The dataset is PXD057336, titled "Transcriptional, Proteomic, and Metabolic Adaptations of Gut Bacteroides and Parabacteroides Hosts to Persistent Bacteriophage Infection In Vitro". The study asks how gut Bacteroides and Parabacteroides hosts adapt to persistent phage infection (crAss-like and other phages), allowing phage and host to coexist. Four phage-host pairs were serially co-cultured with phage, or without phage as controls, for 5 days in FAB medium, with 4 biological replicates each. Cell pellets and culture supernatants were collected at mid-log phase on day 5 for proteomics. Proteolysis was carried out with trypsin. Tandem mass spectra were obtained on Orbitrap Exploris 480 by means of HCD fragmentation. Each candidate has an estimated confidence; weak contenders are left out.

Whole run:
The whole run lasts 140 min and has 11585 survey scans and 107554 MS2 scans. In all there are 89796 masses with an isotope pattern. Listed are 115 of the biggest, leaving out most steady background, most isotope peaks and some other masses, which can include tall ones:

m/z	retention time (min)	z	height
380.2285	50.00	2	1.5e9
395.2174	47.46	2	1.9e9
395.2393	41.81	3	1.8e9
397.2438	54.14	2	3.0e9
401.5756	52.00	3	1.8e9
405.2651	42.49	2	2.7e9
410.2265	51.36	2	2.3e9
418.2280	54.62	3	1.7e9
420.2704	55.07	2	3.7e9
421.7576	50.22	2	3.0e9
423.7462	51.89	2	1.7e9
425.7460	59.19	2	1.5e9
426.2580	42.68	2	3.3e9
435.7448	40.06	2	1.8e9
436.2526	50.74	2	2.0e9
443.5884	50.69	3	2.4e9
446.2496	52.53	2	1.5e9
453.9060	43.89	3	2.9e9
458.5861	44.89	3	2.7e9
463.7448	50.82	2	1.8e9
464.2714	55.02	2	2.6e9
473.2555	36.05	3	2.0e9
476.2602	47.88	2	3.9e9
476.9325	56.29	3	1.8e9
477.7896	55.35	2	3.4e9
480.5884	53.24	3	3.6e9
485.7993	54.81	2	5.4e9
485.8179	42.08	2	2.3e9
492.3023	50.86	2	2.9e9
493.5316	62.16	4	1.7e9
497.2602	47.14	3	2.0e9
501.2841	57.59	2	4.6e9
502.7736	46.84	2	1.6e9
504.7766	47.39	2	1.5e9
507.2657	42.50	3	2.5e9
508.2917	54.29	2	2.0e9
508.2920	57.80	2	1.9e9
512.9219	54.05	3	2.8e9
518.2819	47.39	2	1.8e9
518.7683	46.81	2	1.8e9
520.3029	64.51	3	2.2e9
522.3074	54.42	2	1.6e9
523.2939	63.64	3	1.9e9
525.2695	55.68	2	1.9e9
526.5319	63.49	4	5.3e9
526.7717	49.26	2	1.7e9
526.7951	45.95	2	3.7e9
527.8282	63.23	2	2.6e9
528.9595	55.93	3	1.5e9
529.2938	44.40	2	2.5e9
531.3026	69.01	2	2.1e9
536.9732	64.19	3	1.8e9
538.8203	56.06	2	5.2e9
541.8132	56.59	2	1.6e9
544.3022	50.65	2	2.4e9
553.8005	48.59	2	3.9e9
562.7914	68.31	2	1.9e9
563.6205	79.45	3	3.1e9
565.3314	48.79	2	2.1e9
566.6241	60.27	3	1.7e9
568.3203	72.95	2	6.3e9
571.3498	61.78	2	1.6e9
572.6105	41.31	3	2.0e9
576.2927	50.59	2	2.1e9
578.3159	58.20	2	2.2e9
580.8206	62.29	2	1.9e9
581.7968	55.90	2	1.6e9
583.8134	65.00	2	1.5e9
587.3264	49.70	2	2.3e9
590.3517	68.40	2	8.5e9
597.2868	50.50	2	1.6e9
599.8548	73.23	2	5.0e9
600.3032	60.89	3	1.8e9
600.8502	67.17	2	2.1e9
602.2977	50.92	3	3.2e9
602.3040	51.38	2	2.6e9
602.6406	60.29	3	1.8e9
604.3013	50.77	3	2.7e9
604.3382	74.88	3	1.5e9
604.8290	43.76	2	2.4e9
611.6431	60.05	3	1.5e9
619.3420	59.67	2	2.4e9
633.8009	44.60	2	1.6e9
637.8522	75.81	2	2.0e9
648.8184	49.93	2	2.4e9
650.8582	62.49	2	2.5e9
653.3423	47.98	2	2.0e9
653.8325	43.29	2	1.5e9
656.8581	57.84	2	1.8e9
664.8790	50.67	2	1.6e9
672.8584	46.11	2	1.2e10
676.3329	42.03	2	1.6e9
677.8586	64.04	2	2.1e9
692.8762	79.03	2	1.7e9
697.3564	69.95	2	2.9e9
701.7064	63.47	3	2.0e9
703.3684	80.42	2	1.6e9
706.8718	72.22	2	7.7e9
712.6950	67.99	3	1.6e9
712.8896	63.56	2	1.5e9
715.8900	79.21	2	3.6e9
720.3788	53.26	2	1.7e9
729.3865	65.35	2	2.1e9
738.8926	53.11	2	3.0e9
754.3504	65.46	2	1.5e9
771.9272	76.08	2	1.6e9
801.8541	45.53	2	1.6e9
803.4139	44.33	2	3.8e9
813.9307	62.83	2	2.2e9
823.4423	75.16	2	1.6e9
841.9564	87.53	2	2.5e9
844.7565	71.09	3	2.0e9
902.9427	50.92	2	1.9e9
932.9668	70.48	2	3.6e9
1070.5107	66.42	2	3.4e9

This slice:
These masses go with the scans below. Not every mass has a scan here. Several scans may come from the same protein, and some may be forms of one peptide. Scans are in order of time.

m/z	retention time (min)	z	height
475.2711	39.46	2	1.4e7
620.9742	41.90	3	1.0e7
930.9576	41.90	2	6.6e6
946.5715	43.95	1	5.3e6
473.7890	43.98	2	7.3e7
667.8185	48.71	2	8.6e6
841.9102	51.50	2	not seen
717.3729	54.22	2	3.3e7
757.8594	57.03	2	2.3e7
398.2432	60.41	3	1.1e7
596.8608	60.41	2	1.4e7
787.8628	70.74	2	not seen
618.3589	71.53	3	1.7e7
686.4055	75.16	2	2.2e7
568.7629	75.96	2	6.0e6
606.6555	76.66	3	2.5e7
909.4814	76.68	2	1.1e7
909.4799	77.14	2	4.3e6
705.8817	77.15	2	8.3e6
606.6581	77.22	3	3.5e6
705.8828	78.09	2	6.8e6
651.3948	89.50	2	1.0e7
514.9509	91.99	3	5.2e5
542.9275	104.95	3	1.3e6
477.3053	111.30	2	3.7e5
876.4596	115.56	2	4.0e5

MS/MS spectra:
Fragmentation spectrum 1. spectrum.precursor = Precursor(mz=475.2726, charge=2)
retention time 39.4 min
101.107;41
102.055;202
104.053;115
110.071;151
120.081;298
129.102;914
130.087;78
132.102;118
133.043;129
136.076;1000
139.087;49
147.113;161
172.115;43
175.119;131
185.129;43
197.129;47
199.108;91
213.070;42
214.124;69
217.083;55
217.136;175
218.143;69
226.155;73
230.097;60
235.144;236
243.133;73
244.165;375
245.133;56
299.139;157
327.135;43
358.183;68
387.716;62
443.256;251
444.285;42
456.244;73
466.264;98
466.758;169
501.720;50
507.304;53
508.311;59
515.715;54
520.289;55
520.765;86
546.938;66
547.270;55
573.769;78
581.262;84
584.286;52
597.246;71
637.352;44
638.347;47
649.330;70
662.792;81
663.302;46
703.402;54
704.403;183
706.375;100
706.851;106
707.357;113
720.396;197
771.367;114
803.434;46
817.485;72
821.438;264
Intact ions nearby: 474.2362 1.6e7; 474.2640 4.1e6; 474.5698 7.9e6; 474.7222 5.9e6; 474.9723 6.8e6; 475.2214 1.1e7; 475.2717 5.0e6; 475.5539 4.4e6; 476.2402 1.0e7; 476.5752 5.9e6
Assigned peaks: [(147.113, "y1"), (244.165, "y2"), (444.285, "y4"), (720.396, "y6"), (821.438, "y7"), (706.375, "b6"), (803.434, "b7"), (129.102, "y1-H2O"), (130.087, "y1-NH3"), (226.155, "y2-H2O"), (101.107, "a1"), (466.264, "precursor-H2O++"), (466.758, "precursor-NH3++"), (102.055, "Imm-E"), (120.081, "Imm-F")]
Assignment: KTFESLPK (high, 99%)
Source protein: Dihydrofolate reductase (folA, A0A6N2R8X1, Bacteroides intestinalis)

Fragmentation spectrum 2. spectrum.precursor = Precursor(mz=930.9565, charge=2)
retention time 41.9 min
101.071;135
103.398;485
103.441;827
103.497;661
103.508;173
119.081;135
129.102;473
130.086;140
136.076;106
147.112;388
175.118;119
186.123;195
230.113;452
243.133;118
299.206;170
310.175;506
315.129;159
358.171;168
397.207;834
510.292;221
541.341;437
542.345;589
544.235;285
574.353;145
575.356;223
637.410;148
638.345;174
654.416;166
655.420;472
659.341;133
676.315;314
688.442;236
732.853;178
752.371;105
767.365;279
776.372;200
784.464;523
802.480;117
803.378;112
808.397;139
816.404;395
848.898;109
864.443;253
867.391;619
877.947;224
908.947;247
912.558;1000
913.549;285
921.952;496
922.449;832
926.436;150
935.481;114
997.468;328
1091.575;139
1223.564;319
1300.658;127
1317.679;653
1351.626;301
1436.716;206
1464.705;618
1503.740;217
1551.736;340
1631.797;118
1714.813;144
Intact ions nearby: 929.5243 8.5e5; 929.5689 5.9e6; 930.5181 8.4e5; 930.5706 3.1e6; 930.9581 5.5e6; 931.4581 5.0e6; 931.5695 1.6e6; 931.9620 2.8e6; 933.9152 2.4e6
Assigned peaks: [(147.112, "y1"), (310.175, "y2"), (397.207, "y3"), (510.292, "y4"), (638.345, "y5"), (864.443, "y7"), (935.481, "y8"), (1091.575, "y9"), (1317.679, "y11"), (659.341, "y11++"), (1503.740, "y13"), (752.371, "y13++"), (1631.797, "y14"), (816.404, "y14++"), (230.113, "b2"), (358.171, "b3"), (544.235, "b5"), (926.436, "b8"), (997.468, "b9"), (1223.564, "b11"), (1351.626, "b12"), (676.315, "b12++"), (1464.705, "b13"), (732.853, "b13++"), (1551.736, "b14"), (776.372, "b14++"), (1714.813, "b15"), (129.102, "y1-H2O"), (130.086, "y1-NH3"), (1300.658, "y11-NH3"), (767.365, "b14-H2O++"), (848.898, "b15-H2O++"), (1436.716, "a13"), (921.952, "precursor-H2O++"), (922.449, "precursor-NH3++"), (315.129, "int. QGE"), (101.071, "Imm-Q"), (136.076, "Imm-Y")]
Assignment: TQQGEPERAPEQISYK (high, 99%)
Source protein: DNA-binding response regulator (DWX27_18690, A0A412P4A0, Bacteroides intestinalis)

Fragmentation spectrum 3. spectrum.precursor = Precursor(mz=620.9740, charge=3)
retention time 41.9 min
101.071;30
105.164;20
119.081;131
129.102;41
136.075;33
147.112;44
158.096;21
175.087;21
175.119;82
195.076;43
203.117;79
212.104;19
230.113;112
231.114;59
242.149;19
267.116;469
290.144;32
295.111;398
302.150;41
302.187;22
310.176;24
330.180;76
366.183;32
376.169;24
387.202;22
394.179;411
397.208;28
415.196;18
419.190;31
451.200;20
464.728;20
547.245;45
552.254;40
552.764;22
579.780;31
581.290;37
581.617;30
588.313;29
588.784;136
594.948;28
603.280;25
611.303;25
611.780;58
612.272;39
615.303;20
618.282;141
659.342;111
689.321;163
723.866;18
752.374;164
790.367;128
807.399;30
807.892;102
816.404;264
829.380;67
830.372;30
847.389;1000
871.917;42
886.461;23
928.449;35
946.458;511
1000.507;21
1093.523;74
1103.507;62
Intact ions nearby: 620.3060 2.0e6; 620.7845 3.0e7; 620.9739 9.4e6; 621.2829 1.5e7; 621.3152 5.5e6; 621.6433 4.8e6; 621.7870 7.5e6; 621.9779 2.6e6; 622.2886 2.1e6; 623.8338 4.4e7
The same neutral mass as scan 2, in a different charge state and at about the same time. The peaks in common include that scan's b2, y1, y2, y3, y11++, y13++ and y14++.
Assigned peaks: [(147.112, "y1"), (310.176, "y2"), (397.208, "y3"), (659.342, "y11++"), (723.866, "y12++"), (752.374, "y13++"), (816.404, "y14++"), (230.113, "b2"), (415.196, "b4"), (129.102, "y1-H2O"), (807.399, "y14-H2O++"), (807.892, "y14-NH3++"), (871.917, "y15-NH3++"), (212.104, "b2-H2O"), (603.280, "b11-H2O++"), (330.180, "a3"), (615.303, "precursor-NH3+++"), (101.071, "Imm-Q"), (136.075, "Imm-Y")]
Assignment: TQQGEPERAPEQISYK (fairly high, 90%)
Source protein: DNA-binding response regulator (DWX27_18690, A0A412P4A0, Bacteroides intestinalis)
Probably co-isolated: M(+15.99)FVGTAAQEDR (2+), giving y1 175.119, y2 290.144, b2 295.111, b3 394.179, y3 419.190, b4 451.200, y4 547.245, y5 618.282, y6 689.321, y7 790.367, y8 847.389, y9 946.458, y10 1093.523

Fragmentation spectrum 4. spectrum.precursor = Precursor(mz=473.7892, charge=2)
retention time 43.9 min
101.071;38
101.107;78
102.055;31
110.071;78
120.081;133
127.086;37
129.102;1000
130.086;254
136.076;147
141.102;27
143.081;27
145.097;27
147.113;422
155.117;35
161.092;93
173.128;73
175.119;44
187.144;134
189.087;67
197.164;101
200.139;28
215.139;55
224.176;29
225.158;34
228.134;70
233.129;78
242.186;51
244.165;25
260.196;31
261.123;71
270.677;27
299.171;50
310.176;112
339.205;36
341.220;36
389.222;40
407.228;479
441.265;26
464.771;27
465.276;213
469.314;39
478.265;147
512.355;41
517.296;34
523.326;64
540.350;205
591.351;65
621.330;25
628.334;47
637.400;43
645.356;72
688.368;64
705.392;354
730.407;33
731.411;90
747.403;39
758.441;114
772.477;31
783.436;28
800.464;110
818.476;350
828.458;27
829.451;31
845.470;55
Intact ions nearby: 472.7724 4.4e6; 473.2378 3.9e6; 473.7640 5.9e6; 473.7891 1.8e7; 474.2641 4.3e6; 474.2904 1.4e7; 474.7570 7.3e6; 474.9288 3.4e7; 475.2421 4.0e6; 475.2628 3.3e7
Assigned peaks: [(147.113, "y1"), (310.176, "y2"), (407.228, "y3"), (478.265, "y4"), (591.351, "y5"), (705.392, "y6"), (818.476, "y7"), (242.186, "b2"), (469.314, "b4"), (540.350, "b5"), (270.677, "b5++"), (637.400, "b6"), (800.464, "b7"), (129.102, "y1-H2O"), (130.086, "y1-NH3"), (688.368, "y6-NH3"), (224.176, "b2-H2O"), (225.158, "b2-NH3"), (339.205, "b3-NH3"), (523.326, "b5-NH3"), (783.436, "b7-NH3"), (101.107, "a1"), (512.355, "a5"), (465.276, "precursor-NH3++"), (200.139, "int. LN-CO"), (228.134, "int. LN"), (233.129, "int. PY-CO"), (261.123, "int. PY"), (299.171, "int. NLA"), (341.220, "int. LNL"), (136.076, "Imm-Y")]
Assignment: KLNLAPYK (high, 99%)
Source protein: Dihydrofolate reductase (DWX27_14270, A0A412P7R9, Bacteroides intestinalis)
Probably co-isolated: TSLQQLEK (2+), giving b2 189.087, y4 517.296, y5 645.356, y6 758.441, y7 845.470

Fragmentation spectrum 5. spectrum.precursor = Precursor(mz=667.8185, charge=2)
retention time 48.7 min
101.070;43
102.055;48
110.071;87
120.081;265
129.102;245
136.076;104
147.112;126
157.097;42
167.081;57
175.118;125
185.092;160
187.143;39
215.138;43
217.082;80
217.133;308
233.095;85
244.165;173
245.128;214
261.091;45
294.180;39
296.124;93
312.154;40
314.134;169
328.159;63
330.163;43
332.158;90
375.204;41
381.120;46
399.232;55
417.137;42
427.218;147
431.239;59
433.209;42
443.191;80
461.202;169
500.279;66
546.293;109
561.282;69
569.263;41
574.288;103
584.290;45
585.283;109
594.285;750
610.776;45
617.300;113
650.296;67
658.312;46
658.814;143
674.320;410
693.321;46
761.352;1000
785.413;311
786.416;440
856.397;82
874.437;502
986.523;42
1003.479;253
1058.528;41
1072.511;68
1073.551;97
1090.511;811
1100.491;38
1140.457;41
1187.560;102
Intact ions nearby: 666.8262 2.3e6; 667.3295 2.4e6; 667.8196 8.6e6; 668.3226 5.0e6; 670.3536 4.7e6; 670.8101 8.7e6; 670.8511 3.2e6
Assigned peaks: [(175.118, "y1"), (431.239, "y3"), (617.300, "y5"), (674.320, "y6"), (761.352, "y7"), (874.437, "y8"), (1003.479, "y9"), (1090.511, "y10"), (1187.560, "y11"), (594.285, "y11++"), (245.128, "b2"), (332.158, "b3"), (461.202, "b4"), (574.288, "b5"), (585.283, "y11-H2O++"), (443.191, "b4-H2O"), (217.133, "a2"), (433.209, "a4"), (546.293, "a5"), (658.814, "precursor-H2O++"), (157.097, "int. PS-CO"), (167.081, "int. PS-H2O"), (185.092, "int. PS"), (217.082, "int. SE"), (296.124, "int. PSE-H2O"), (312.154, "int. SEL-H2O"), (314.134, "int. PSE"), (330.163, "int. SEL"), (427.218, "int. PSEL"), (101.070, "Imm-Q"), (102.055, "Imm-E"), (120.081, "Imm-F")]
Assignment: FPSELSGGEQQR (high, 99%)
Source protein: ATP-binding cassette domain-containing protein (DWX27_07670, A0A3E4KNQ5, Bacteroides intestinalis)

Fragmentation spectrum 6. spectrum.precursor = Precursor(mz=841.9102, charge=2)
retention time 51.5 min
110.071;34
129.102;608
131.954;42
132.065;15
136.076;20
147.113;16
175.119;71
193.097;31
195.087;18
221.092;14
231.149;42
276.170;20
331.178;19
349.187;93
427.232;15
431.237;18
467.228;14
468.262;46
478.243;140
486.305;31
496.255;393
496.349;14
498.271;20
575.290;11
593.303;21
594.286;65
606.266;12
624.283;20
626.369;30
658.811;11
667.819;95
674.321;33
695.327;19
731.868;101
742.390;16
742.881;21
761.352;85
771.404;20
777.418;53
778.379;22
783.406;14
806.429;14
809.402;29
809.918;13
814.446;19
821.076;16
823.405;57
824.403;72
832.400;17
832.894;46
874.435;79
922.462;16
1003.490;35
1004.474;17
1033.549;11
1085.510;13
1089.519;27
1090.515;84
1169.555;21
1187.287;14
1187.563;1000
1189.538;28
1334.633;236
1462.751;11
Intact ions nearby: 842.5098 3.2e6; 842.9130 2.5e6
Compared with scan 5, the neutral mass is about 348.18 Da heavier. Recurring here: scan 5's y3, y6, y7, y8, y9, y10, y11 and y11++. Shifted by that mass: that scan's b2 to 593.303 (b5 here), b5 to 922.462 (b8 here).
Assigned peaks: [(175.119, "y1"), (431.237, "y3"), (674.321, "y6"), (761.352, "y7"), (874.435, "y8"), (1003.490, "y9"), (1090.515, "y10"), (1187.563, "y11"), (594.286, "y11++"), (1334.633, "y12"), (667.819, "y12++"), (731.868, "y13++"), (221.092, "b2"), (349.187, "b3"), (496.255, "b4"), (593.303, "b5"), (922.462, "b8"), (1169.555, "y11-H2O"), (658.811, "y12-H2O++"), (331.178, "b3-H2O"), (478.243, "b4-H2O"), (193.097, "a2"), (468.262, "a4"), (276.170, "int. KF"), (136.076, "Imm-Y")]
Assignment: GYKFPSELSGGEQQR (high, 99%)
Source protein: ATP-binding cassette domain-containing protein (DWX27_07670, A0A3E4KNQ5, Bacteroides intestinalis)

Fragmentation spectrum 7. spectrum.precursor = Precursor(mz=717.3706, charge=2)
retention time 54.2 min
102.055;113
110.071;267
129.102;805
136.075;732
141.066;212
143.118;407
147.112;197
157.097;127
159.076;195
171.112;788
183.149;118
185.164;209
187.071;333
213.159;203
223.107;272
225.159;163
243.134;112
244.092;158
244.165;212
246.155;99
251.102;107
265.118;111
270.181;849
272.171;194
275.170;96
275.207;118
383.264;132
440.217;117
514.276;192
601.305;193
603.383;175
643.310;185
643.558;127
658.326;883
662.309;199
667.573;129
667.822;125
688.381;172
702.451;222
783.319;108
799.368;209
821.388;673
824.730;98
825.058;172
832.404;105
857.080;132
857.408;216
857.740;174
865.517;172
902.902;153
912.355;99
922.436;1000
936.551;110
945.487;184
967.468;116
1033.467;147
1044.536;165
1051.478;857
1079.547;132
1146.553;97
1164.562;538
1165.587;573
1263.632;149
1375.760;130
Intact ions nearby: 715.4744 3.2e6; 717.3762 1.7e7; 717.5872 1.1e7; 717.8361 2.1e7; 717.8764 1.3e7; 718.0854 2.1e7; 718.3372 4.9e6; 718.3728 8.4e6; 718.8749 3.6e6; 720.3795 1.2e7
Assigned peaks: [(272.171, "y2"), (514.276, "y5"), (601.305, "y6"), (658.326, "y7"), (821.388, "y8"), (922.436, "y9"), (1051.478, "y10"), (1164.562, "y11"), (1263.632, "y12"), (171.112, "b2"), (270.181, "b3"), (383.264, "b4"), (1033.467, "y10-H2O"), (1146.553, "y11-H2O"), (143.118, "a2"), (185.164, "int. VL-CO"), (213.159, "int. VL"), (243.134, "int. LE"), (265.118, "int. TY"), (102.055, "Imm-E"), (136.075, "Imm-Y")]
Assignment: AVVLETYGSGNAPR (high, 99%)
Source protein: asparaginase (ansA_1, A0A6N2R2B8, Bacteroides intestinalis)

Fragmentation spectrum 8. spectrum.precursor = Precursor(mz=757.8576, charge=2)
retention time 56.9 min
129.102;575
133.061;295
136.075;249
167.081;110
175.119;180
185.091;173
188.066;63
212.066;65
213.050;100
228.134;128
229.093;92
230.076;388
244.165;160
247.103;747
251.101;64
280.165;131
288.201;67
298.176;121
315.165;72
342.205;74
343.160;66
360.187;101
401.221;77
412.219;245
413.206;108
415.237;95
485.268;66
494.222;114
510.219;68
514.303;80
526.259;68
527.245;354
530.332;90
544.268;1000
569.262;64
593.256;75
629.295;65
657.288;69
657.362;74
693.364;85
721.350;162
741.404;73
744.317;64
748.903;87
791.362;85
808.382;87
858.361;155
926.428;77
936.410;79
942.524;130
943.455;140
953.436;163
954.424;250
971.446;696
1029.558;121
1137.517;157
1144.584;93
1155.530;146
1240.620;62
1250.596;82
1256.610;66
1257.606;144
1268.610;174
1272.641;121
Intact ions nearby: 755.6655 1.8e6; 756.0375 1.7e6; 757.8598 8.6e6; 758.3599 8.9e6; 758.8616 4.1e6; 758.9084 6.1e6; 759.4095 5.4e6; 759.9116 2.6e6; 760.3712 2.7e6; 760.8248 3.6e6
Assigned peaks: [(133.061, "y1"), (247.103, "y2"), (360.187, "y3"), (544.268, "y5"), (657.362, "y6"), (251.101, "b2"), (494.222, "b4"), (657.288, "b5"), (744.317, "b6"), (858.361, "b7"), (971.446, "b8"), (1155.530, "b10"), (1268.610, "b11"), (229.093, "y2-H2O"), (230.076, "y2-NH3"), (343.160, "y3-NH3"), (526.259, "y5-H2O"), (527.245, "y5-NH3"), (953.436, "b8-H2O"), (954.424, "b8-NH3"), (1137.517, "b10-H2O"), (569.262, "b10-H2O++"), (1250.596, "b11-H2O"), (629.295, "a5"), (943.455, "a8"), (1240.620, "a11"), (167.081, "int. PS-H2O"), (185.091, "int. PS"), (228.134, "int. NL"), (280.165, "int. LPS-H2O"), (298.176, "int. LPS"), (315.165, "int. SNL"), (412.219, "int. SNLP"), (136.075, "Imm-Y")]
Assignment: YSKDYSNLPSINN (high, 99%)
Source protein: Dihydrofolate reductase (DWX27_14270, A0A412P7R9, Bacteroides intestinalis)
Probably co-isolated: KIQDSPIESVEIR (2+), giving y1 175.119, y2 288.201, b4 485.268, y8 942.524, y9 1029.558, y10 1144.584, y11 1272.641

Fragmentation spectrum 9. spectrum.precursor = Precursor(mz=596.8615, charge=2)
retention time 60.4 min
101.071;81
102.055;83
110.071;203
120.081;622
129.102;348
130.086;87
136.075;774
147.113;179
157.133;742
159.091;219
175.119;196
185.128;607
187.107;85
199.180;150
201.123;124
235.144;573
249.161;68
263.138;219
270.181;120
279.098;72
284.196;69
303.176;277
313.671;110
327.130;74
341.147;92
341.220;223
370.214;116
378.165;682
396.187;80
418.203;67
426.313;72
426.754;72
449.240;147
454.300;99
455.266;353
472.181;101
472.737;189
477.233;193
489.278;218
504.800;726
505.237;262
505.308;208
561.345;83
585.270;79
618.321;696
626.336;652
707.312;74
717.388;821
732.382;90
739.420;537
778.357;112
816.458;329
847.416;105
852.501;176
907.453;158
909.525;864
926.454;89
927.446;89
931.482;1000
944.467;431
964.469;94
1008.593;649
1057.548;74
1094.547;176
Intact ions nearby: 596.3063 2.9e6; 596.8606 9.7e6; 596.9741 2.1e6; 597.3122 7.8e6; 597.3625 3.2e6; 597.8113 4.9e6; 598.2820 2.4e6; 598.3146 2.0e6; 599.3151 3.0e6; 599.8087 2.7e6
Assigned peaks: [(175.119, "y1"), (489.278, "y4"), (626.336, "y5"), (313.671, "y5++"), (739.420, "y6"), (370.214, "y6++"), (852.501, "y7"), (426.754, "y7++"), (909.525, "y8"), (455.266, "y8++"), (1008.593, "y9"), (504.800, "y9++"), (561.345, "y10++"), (185.128, "b2"), (284.196, "b3"), (341.220, "b4"), (454.300, "b5"), (157.133, "a2"), (270.181, "int. IVG"), (110.071, "Imm-H")]
Assignment: AIVGLLHNISR (high, 99%)
Source protein: ATP-binding cassette domain-containing protein (DWX27_07670, A0A3E4KNQ5, Bacteroides intestinalis)
Probably co-isolated: VYDVVISDGAR (2+), giving b2 263.138, y3 303.176, b3 378.165, y4 418.203, b4 477.233, y5 505.237, y6 618.321, y7 717.388, y8 816.458, y9 931.482, y10 1094.547

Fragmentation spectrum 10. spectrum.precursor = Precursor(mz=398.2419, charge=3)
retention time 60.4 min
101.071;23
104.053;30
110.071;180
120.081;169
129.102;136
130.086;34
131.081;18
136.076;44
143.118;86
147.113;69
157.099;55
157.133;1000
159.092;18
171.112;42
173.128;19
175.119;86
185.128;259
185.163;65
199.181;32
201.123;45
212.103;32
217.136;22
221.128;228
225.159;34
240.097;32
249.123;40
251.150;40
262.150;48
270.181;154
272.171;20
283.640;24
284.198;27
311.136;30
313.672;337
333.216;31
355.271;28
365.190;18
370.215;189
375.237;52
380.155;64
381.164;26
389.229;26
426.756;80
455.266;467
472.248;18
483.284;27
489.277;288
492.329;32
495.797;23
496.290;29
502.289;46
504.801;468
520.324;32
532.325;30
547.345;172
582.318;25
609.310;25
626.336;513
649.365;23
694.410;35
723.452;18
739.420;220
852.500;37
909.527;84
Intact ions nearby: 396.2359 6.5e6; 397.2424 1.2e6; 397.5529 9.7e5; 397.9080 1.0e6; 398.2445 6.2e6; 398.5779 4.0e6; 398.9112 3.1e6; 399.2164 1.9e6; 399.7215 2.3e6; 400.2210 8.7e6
The same neutral mass as scan 9, in a different charge state and at about the same time. The peaks in common include that scan's y5++, y6, y6++, y7, y7++, y8, y8++ and y9++.
Assigned peaks: [(175.119, "y1"), (262.150, "y2"), (375.237, "y3"), (489.277, "y4"), (626.336, "y5"), (313.672, "y5++"), (739.420, "y6"), (370.215, "y6++"), (852.500, "y7"), (426.756, "y7++"), (909.527, "y8"), (455.266, "y8++"), (504.801, "y9++"), (185.128, "b2"), (284.198, "b3"), (472.248, "y4-NH3"), (609.310, "y5-NH3"), (495.797, "y9-H2O++"), (496.290, "y9-NH3++"), (157.133, "a2"), (129.102, "int. VG-CO"), (143.118, "int. GL-CO"), (157.099, "int. VG"), (171.112, "int. GL"), (173.128, "int. IS-CO"), (201.123, "int. IS"), (251.150, "int. LH"), (270.181, "int. IVG"), (365.190, "int. LHN"), (110.071, "Imm-H")]
Assignment: AIVGLLHNISR (high, 99%)
Source protein: ATP-binding cassette domain-containing protein (DWX27_07670, A0A3E4KNQ5, Bacteroides intestinalis)

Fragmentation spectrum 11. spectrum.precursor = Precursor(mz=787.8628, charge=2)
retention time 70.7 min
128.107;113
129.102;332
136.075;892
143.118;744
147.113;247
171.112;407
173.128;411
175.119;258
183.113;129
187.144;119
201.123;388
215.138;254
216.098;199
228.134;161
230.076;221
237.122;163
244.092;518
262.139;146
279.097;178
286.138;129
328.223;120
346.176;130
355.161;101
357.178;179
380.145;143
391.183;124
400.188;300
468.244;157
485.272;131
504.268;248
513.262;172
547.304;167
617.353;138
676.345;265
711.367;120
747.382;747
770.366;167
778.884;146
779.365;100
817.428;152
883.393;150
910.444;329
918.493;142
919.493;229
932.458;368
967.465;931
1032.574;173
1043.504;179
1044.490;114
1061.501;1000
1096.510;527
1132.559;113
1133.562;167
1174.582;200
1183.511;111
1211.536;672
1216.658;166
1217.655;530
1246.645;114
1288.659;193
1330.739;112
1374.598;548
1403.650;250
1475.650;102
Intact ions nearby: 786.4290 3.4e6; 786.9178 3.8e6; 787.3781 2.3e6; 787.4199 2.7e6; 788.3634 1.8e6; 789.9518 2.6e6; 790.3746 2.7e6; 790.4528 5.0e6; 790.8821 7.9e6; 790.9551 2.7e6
Assigned peaks: [(175.119, "y1"), (547.304, "y4"), (676.345, "y5"), (747.382, "y6"), (910.444, "y7"), (967.465, "y8"), (1096.510, "y9"), (1211.536, "y10"), (1374.598, "y11"), (1475.650, "y12"), (201.123, "b2"), (183.113, "b2-H2O"), (346.176, "b3-H2O"), (173.128, "a2"), (380.145, "int. TYD"), (136.075, "Imm-Y")]
Assignment: VTYDEGYAEQMLR (high, 99%)
Source protein: Dihydrofolate reductase (DWX27_14270, A0A412P7R9, Bacteroides intestinalis)
Probably co-isolated: AVDNIEDAEILEDK (2+), giving y1 147.113, b2 171.112, y2 262.139, b3 286.138, y3 391.183, y4 504.268, y5 617.353, y7 817.428, y8 932.458, y9 1061.501, y10 1174.582, y12 1403.650

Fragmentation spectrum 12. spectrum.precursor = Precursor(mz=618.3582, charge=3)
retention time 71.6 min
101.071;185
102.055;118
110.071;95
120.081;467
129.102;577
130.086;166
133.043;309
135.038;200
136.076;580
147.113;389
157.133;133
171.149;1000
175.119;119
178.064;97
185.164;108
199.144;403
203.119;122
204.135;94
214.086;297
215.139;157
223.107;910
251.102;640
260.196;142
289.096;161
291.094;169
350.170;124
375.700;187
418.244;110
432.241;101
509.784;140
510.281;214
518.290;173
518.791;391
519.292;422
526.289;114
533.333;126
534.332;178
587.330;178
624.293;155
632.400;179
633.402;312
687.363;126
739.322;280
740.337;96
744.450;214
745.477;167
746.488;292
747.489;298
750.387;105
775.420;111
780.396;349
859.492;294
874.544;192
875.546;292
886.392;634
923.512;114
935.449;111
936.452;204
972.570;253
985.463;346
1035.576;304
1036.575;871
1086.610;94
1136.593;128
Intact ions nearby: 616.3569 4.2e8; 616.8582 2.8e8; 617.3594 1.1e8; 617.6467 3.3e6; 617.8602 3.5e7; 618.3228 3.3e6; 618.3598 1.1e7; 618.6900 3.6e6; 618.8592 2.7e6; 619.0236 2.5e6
Assigned peaks: [(147.113, "y1"), (260.196, "y2"), (859.492, "y8"), (972.570, "y9"), (129.102, "y1-H2O"), (130.086, "y1-NH3"), (587.330, "b5-H2O"), (750.387, "b6-H2O"), (375.700, "b6-H2O++"), (432.241, "b7-H2O++"), (102.055, "a1"), (215.139, "a2"), (110.071, "Imm-H"), (136.076, "Imm-Y")]
Assignment: ELKPHYLLDTNVAVLK (fairly high, 90%)
Source protein: asparaginase (ansA_1, A0A6N2R2B8, Bacteroides intestinalis)

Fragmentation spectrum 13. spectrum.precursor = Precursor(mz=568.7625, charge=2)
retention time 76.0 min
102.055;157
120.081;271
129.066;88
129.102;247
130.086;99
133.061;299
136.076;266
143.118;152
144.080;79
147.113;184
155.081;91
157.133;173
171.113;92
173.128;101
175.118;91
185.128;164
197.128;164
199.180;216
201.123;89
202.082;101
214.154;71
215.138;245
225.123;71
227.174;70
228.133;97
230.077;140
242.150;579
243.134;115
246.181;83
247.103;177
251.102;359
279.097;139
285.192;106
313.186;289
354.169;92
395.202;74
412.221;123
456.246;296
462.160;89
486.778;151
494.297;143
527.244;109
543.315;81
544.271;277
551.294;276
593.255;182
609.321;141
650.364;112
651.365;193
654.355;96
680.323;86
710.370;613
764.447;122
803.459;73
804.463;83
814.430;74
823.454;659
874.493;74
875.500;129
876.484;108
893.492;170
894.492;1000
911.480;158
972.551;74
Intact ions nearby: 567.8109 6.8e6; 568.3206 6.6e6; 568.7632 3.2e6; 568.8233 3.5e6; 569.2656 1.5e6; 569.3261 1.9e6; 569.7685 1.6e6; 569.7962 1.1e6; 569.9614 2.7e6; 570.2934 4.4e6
Against scan 8, this peptide measures about 378.19 Da lighter. Shared peaks include that scan's y1, y2 and y5. Moved by the same mass: scan 8's b5 to 279.097 (b2 here), b8 to 593.255 (b5 here).
Assigned peaks: [(133.061, "y1"), (247.103, "y2"), (544.271, "y5"), (279.097, "b2"), (593.255, "b5"), (230.077, "y2-NH3"), (527.244, "y5-NH3"), (462.160, "b4-H2O"), (251.102, "a2"), (136.076, "Imm-Y")]
Assignment: DYSNLPSINN (fairly high, 90%)
Source protein: Dihydrofolate reductase (DWX27_14270, A0A412P7R9, Bacteroides intestinalis)
Probably co-isolated: AGIALTDTFVK (2+), giving b2 129.066, y1 147.113, b3 242.150, y2 246.181, b4 313.186, y4 494.297, y5 609.321, y6 710.370, y7 823.454, y8 894.492

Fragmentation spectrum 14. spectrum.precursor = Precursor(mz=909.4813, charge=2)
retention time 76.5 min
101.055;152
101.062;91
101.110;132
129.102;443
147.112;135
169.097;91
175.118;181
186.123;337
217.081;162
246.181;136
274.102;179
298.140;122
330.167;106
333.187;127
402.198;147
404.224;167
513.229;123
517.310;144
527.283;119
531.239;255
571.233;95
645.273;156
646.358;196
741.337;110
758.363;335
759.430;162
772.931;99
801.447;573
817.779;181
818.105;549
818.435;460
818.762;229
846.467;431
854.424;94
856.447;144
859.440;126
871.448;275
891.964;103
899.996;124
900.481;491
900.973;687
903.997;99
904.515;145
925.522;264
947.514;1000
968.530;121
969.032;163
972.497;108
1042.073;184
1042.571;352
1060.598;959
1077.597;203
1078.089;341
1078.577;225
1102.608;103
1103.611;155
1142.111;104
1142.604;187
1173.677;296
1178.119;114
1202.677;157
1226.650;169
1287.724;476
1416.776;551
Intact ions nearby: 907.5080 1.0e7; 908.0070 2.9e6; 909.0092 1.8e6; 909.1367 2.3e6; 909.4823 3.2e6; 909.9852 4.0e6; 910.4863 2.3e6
Assigned peaks: [(175.118, "y1"), (333.187, "y3"), (404.224, "y4"), (517.310, "y5"), (646.358, "y6"), (759.430, "y7"), (846.467, "y8"), (947.514, "y9"), (1060.598, "y10"), (1173.677, "y11"), (1287.724, "y12"), (1416.776, "y13"), (772.931, "y14++"), (801.447, "y15++"), (217.081, "b2"), (274.102, "b3"), (402.198, "b4"), (531.239, "b5"), (645.273, "b6"), (758.363, "b7"), (871.448, "b8"), (972.497, "b9"), (513.229, "b5-H2O"), (741.337, "b7-NH3"), (854.424, "b8-NH3"), (900.481, "precursor-H2O++"), (900.973, "precursor-NH3++"), (186.123, "int. GK"), (330.167, "int. SLE")]
Assignment: TDGKENLLTSLEIASAR (high, 99%)
Source protein: asparaginase (ansA_1, A0A6N2R2B8, Bacteroides intestinalis)

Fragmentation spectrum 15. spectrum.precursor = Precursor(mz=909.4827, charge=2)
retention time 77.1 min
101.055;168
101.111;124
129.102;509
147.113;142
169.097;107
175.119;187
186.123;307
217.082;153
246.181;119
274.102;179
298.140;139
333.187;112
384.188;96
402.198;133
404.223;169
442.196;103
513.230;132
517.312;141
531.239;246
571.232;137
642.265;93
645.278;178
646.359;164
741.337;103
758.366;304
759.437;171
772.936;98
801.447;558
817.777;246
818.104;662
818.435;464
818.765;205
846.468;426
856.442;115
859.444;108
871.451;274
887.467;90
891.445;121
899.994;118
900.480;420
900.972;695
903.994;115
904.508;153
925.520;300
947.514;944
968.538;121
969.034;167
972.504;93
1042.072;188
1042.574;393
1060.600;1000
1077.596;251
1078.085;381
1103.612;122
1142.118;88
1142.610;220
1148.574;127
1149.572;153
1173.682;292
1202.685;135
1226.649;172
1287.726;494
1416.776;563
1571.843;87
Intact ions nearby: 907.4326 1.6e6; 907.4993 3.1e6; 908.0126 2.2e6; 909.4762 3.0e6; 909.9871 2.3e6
Same precursor as scan 14. Recurring here: scan 14's y8, y9, y10, y11, y12, y13, y14++ and y15++.
Assigned peaks: [(175.119, "y1"), (333.187, "y3"), (404.223, "y4"), (517.312, "y5"), (759.437, "y7"), (846.468, "y8"), (947.514, "y9"), (1060.600, "y10"), (1173.682, "y11"), (1287.726, "y12"), (1416.776, "y13"), (772.936, "y14++"), (801.447, "y15++"), (217.082, "b2"), (274.102, "b3"), (402.198, "b4"), (531.239, "b5"), (645.278, "b6"), (758.366, "b7"), (871.451, "b8"), (972.504, "b9"), (384.188, "b4-H2O"), (513.230, "b5-H2O"), (741.337, "b7-NH3"), (900.480, "precursor-H2O++"), (900.972, "precursor-NH3++"), (186.123, "int. GK")]
Assignment: TDGKENLLTSLEIASAR (high, 99%)
Source protein: asparaginase (ansA_1, A0A6N2R2B8, Bacteroides intestinalis)

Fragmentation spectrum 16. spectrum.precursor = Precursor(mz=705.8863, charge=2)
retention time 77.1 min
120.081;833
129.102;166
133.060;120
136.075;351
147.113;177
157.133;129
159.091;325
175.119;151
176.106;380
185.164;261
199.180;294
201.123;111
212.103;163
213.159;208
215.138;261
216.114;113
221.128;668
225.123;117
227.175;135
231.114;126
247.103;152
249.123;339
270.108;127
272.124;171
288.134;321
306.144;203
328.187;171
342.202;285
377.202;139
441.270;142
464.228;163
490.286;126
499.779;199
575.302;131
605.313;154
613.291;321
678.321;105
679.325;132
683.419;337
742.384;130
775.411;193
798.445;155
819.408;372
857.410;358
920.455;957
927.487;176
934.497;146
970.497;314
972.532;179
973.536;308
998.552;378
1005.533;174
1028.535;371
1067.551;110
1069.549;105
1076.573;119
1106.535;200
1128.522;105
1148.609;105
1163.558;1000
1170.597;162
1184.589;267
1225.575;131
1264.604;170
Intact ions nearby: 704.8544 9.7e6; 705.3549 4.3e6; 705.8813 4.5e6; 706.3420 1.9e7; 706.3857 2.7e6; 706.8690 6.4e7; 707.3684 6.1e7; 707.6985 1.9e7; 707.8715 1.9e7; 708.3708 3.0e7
Assigned peaks: [(175.119, "y1"), (742.384, "y7"), (857.410, "y8"), (970.497, "y9"), (1184.589, "y11"), (227.175, "b2"), (342.202, "b3"), (441.270, "b4"), (199.180, "a2")]
Assignment: LIDVIDNGAPLDR (fairly high, 90%)
Source protein: Glutamine synthetase type III (DWZ95_14865, A0A415N6K6, Bacteroides intestinalis)
Probably co-isolated: VGDITEDPIAAVGR (2+), giving b3 272.124, y7 683.419, y8 798.445, y9 927.487, y10 1028.535

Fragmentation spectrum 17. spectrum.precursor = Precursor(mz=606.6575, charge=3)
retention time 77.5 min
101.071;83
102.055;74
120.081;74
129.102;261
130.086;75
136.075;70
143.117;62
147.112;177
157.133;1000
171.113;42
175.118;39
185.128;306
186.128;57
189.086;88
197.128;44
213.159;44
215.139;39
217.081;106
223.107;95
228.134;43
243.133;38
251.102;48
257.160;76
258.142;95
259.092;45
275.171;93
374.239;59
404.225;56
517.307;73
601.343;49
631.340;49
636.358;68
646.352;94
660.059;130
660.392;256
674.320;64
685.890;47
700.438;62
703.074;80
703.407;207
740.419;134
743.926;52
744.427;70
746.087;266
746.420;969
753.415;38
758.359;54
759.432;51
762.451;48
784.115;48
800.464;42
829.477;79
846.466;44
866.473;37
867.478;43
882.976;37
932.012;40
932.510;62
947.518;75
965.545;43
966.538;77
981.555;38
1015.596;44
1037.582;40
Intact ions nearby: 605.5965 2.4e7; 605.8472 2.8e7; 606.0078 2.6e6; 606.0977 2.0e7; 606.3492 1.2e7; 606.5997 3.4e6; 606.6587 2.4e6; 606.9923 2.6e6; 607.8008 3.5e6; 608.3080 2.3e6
The same neutral mass as scan 15, at another charge and at about the same time. Recurring here: scan 15's b2, b7, y1, y4, y5, y7, y8 and y9.
Assigned peaks: [(175.118, "y1"), (404.225, "y4"), (517.307, "y5"), (646.352, "y6"), (759.432, "y7"), (846.466, "y8"), (947.518, "y9"), (217.081, "b2"), (758.359, "b7"), (189.086, "a2"), (102.055, "Imm-E")]
Assignment: TDGKENLLTSLEIASAR (fairly high, 90%)
Source protein: asparaginase (ansA_1, A0A6N2R2B8, Bacteroides intestinalis)

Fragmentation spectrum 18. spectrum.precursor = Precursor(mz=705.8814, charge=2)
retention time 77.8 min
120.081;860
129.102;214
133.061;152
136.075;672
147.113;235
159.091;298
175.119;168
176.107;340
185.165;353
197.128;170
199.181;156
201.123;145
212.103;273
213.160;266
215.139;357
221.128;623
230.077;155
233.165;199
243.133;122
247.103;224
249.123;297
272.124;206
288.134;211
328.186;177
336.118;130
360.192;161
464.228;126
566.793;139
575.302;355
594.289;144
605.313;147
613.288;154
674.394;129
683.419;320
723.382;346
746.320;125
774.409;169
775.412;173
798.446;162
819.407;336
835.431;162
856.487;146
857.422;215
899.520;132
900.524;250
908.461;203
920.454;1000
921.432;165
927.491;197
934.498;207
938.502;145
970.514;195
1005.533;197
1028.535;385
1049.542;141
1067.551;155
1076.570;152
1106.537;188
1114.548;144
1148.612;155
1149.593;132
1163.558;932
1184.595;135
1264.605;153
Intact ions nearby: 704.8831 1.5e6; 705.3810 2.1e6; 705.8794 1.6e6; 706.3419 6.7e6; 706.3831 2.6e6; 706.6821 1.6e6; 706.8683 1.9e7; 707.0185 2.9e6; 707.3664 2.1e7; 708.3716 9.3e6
Same precursor as scan 16. Shared peaks include scan 16's y1, y8, y9 and y11.
Assigned peaks: [(175.119, "y1"), (857.422, "y8"), (970.514, "y9"), (1184.595, "y11"), (199.181, "a2")]
Assignment: LIDVIDNGAPLDR (medium, 70%)
Source protein: Glutamine synthetase type III (DWZ95_14865, A0A415N6K6, Bacteroides intestinalis), if the peptide is right

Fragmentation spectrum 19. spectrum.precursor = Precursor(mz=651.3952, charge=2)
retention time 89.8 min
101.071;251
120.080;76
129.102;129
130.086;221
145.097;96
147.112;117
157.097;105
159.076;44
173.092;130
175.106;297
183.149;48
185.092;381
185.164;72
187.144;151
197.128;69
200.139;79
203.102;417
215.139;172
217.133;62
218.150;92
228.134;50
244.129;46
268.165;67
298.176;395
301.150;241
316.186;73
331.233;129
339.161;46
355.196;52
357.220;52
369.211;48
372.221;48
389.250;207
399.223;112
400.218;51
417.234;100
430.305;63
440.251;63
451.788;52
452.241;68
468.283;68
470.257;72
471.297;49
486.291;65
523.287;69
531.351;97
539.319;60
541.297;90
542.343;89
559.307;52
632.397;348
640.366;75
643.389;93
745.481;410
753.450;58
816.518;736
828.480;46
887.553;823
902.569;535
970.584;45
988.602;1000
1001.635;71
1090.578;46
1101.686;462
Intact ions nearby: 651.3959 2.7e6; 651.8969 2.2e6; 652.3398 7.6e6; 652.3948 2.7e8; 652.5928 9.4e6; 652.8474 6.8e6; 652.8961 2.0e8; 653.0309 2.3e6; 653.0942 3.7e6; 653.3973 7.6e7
Assigned peaks: [(147.112, "y1"), (218.150, "y2"), (902.569, "y8"), (451.788, "y8++"), (1001.635, "y9"), (173.092, "b2"), (301.150, "b3"), (400.218, "b4"), (129.102, "y1-H2O"), (130.086, "y1-NH3"), (200.139, "y2-H2O"), (145.097, "a2"), (372.221, "a4"), (101.071, "Imm-Q"), (120.080, "Imm-F")]
Assignment: TAQVPIIFITAK (fairly high, 90%)
Source protein: DNA-binding response regulator (DWX27_18690, A0A412P4A0, Bacteroides intestinalis)
Probably co-isolated: TTLTAAITTVLAK (2+), giving b2 203.102, b3 316.186, y3 331.233, b4 417.234, y4 430.305, y5 531.351, b6 559.307, y6 632.397, y7 745.481, y8 816.518, y9 887.553, y10 988.602, y11 1101.686

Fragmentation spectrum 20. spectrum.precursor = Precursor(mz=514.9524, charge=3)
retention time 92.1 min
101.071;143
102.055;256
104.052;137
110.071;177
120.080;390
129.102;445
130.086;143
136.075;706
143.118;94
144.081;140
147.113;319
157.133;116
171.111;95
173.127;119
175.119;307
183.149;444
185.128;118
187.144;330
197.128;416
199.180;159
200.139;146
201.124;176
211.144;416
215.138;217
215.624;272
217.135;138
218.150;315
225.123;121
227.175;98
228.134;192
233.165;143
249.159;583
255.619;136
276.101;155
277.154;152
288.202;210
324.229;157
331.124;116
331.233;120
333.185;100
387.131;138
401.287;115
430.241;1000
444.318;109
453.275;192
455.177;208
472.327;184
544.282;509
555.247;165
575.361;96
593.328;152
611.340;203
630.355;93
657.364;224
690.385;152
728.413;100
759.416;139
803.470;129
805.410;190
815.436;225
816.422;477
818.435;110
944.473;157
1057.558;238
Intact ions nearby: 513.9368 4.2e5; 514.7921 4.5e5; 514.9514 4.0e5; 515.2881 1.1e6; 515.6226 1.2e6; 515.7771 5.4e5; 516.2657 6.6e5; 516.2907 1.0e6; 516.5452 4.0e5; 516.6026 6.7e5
Assigned peaks: -
Assignment: unknown
Part of the spectrum fits: YLPIIESALNPSAR (3+), giving y1 175.119, b2 277.154, y3 333.185, y4 430.241, y5 544.282, y6 657.364, y8 815.436, y10 1057.558

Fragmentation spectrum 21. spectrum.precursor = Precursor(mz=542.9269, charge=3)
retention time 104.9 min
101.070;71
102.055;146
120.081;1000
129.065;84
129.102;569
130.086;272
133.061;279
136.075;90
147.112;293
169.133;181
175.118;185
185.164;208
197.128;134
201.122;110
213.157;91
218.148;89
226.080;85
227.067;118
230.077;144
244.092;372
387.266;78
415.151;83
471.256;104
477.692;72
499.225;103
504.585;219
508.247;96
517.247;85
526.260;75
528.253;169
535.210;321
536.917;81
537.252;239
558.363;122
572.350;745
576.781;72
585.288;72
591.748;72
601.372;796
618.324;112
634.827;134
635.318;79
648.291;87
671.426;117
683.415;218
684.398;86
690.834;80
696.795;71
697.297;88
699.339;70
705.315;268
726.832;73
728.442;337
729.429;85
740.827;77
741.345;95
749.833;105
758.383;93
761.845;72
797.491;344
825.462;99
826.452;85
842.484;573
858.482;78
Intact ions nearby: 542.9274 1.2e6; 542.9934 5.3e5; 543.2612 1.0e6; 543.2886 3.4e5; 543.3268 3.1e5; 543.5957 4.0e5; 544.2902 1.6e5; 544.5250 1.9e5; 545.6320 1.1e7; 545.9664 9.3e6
Assigned peaks: -
Assignment: none found

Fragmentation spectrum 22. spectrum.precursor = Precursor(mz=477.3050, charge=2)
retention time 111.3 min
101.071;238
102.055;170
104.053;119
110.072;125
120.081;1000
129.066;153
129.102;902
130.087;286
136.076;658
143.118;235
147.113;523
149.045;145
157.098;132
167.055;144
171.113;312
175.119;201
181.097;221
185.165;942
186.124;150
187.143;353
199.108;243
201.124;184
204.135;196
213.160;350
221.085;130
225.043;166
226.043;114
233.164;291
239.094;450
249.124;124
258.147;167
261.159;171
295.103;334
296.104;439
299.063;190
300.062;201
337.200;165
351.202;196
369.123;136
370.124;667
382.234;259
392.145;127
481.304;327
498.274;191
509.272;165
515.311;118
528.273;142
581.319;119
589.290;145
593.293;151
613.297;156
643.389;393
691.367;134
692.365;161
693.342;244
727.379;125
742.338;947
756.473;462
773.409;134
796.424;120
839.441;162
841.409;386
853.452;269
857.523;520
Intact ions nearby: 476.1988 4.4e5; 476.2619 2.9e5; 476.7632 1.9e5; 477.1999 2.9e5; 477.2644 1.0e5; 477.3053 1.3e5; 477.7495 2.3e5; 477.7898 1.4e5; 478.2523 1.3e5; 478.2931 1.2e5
Assigned peaks: -
Assignment: no confident match
Part of the spectrum fits: LVEDFFGK (2+), giving y1 147.113, y2 204.135, b2 213.160, y3 351.202, y4 498.274, y5 613.297, y6 742.338, y7 841.409

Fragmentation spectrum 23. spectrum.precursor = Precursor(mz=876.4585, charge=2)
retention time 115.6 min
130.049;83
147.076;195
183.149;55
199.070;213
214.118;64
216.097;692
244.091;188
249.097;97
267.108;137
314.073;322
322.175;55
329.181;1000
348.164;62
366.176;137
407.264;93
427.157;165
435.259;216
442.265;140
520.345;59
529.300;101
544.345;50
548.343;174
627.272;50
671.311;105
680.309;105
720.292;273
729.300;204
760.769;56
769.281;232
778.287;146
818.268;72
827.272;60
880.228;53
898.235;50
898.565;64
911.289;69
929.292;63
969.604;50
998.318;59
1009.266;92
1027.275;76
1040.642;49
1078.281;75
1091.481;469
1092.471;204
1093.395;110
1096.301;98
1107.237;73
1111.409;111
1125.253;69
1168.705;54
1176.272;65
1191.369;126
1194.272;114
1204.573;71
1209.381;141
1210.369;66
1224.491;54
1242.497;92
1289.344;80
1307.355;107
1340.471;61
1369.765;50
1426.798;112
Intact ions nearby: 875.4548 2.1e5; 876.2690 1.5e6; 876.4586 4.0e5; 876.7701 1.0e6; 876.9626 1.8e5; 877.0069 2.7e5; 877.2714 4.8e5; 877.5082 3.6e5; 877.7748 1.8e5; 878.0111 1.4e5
Assigned peaks: [(1091.481, "y10"), (1204.573, "y11"), (322.175, "b3"), (435.259, "b4"), (548.343, "b5"), (329.181, "y3-NH3"), (407.264, "a4"), (520.345, "a5")]
Assignment: (-17.03)-QLPIIIPTSTDDEQAK (fairly high, 90%)
Source protein: DNA modification methylase (DW075_01175, A0A415G1H3, Bacteroides xylanisolvens)
Probably co-isolated: GGVIGGGSGAAAGAIIGGLIGK (2+), giving b3 214.118, y6 544.345, y10 898.565, y11 969.604, y12 1040.642, y14 1168.705, y18 1426.798

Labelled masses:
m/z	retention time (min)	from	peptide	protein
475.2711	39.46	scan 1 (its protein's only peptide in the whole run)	KTFESLPK	folA (rests on one peptide)
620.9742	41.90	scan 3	TQQGEPERAPEQISYK	DNA-binding response regulator (A0A412P4A0)
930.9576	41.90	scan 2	TQQGEPERAPEQISYK	DNA-binding response regulator (A0A412P4A0)
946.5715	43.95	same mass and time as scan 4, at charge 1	KLNLAPYK	Dihydrofolate reductase (A0A412P7R9)
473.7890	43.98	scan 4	KLNLAPYK	Dihydrofolate reductase (A0A412P7R9)
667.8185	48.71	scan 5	FPSELSGGEQQR	ATP-binding cassette domain-containing protein (A0A3E4KNQ5)
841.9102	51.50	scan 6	GYKFPSELSGGEQQR	ATP-binding cassette domain-containing protein (A0A3E4KNQ5)
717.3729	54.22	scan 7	AVVLETYGSGNAPR	asparaginase (A0A6N2R2B8)
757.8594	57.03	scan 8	YSKDYSNLPSINN	Dihydrofolate reductase (A0A412P7R9)
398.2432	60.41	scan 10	AIVGLLHNISR	ATP-binding cassette domain-containing protein (A0A3E4KNQ5)
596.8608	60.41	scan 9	AIVGLLHNISR	ATP-binding cassette domain-containing protein (A0A3E4KNQ5)
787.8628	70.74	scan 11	VTYDEGYAEQMLR	Dihydrofolate reductase (A0A412P7R9)
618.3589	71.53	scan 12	ELKPHYLLDTNVAVLK	asparaginase (A0A6N2R2B8)
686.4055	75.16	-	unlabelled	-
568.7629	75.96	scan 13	DYSNLPSINN	Dihydrofolate reductase (A0A412P7R9)
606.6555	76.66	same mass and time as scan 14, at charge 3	TDGKENLLTSLEIASAR	asparaginase (A0A6N2R2B8)
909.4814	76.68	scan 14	TDGKENLLTSLEIASAR	asparaginase (A0A6N2R2B8)
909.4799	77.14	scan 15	TDGKENLLTSLEIASAR	asparaginase (A0A6N2R2B8)
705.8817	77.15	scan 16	LIDVIDNGAPLDR	Glutamine synthetase type III (A0A415N6K6)
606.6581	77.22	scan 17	TDGKENLLTSLEIASAR	asparaginase (A0A6N2R2B8)
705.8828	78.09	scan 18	LIDVIDNGAPLDR (uncertain)	Glutamine synthetase type III (A0A415N6K6), if the peptide is right
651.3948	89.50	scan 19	TAQVPIIFITAK	DNA-binding response regulator (A0A412P4A0)
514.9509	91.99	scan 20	unlabelled	-
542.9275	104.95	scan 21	unlabelled	-
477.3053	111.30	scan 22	unlabelled	-
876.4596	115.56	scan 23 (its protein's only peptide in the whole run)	(-17.03)-QLPIIIPTSTDDEQAK	DNA modification methylase (A0A415G1H3) (rests on one peptide)

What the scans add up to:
- Scans 2, 3 and 19: 2 peptides of DNA-binding response regulator (DWX27_18690, A0A412P4A0, Bacteroides intestinalis). These scans cover residues 74-85 and 123-138 of its 229 residues.
- Scans 4, 8, 11 and 13: 4 peptides of Dihydrofolate reductase (DWX27_14270, A0A412P7R9, Bacteroides intestinalis). These scans cover residues 627-634 and 656-681 of its 681 residues.
- Scans 5, 6, 9 and 10: 3 peptides of ATP-binding cassette domain-containing protein (DWX27_07670, A0A3E4KNQ5, Bacteroides intestinalis). These scans cover residues 135-149 and 179-189 of its 241 residues.
- Scans 7, 12, 14, 15 and 17: 3 peptides of asparaginase (ansA_1, A0A6N2R2B8, Bacteroides intestinalis). These scans cover residues 129-145, 211-226 and 247-260 of its 348 residues.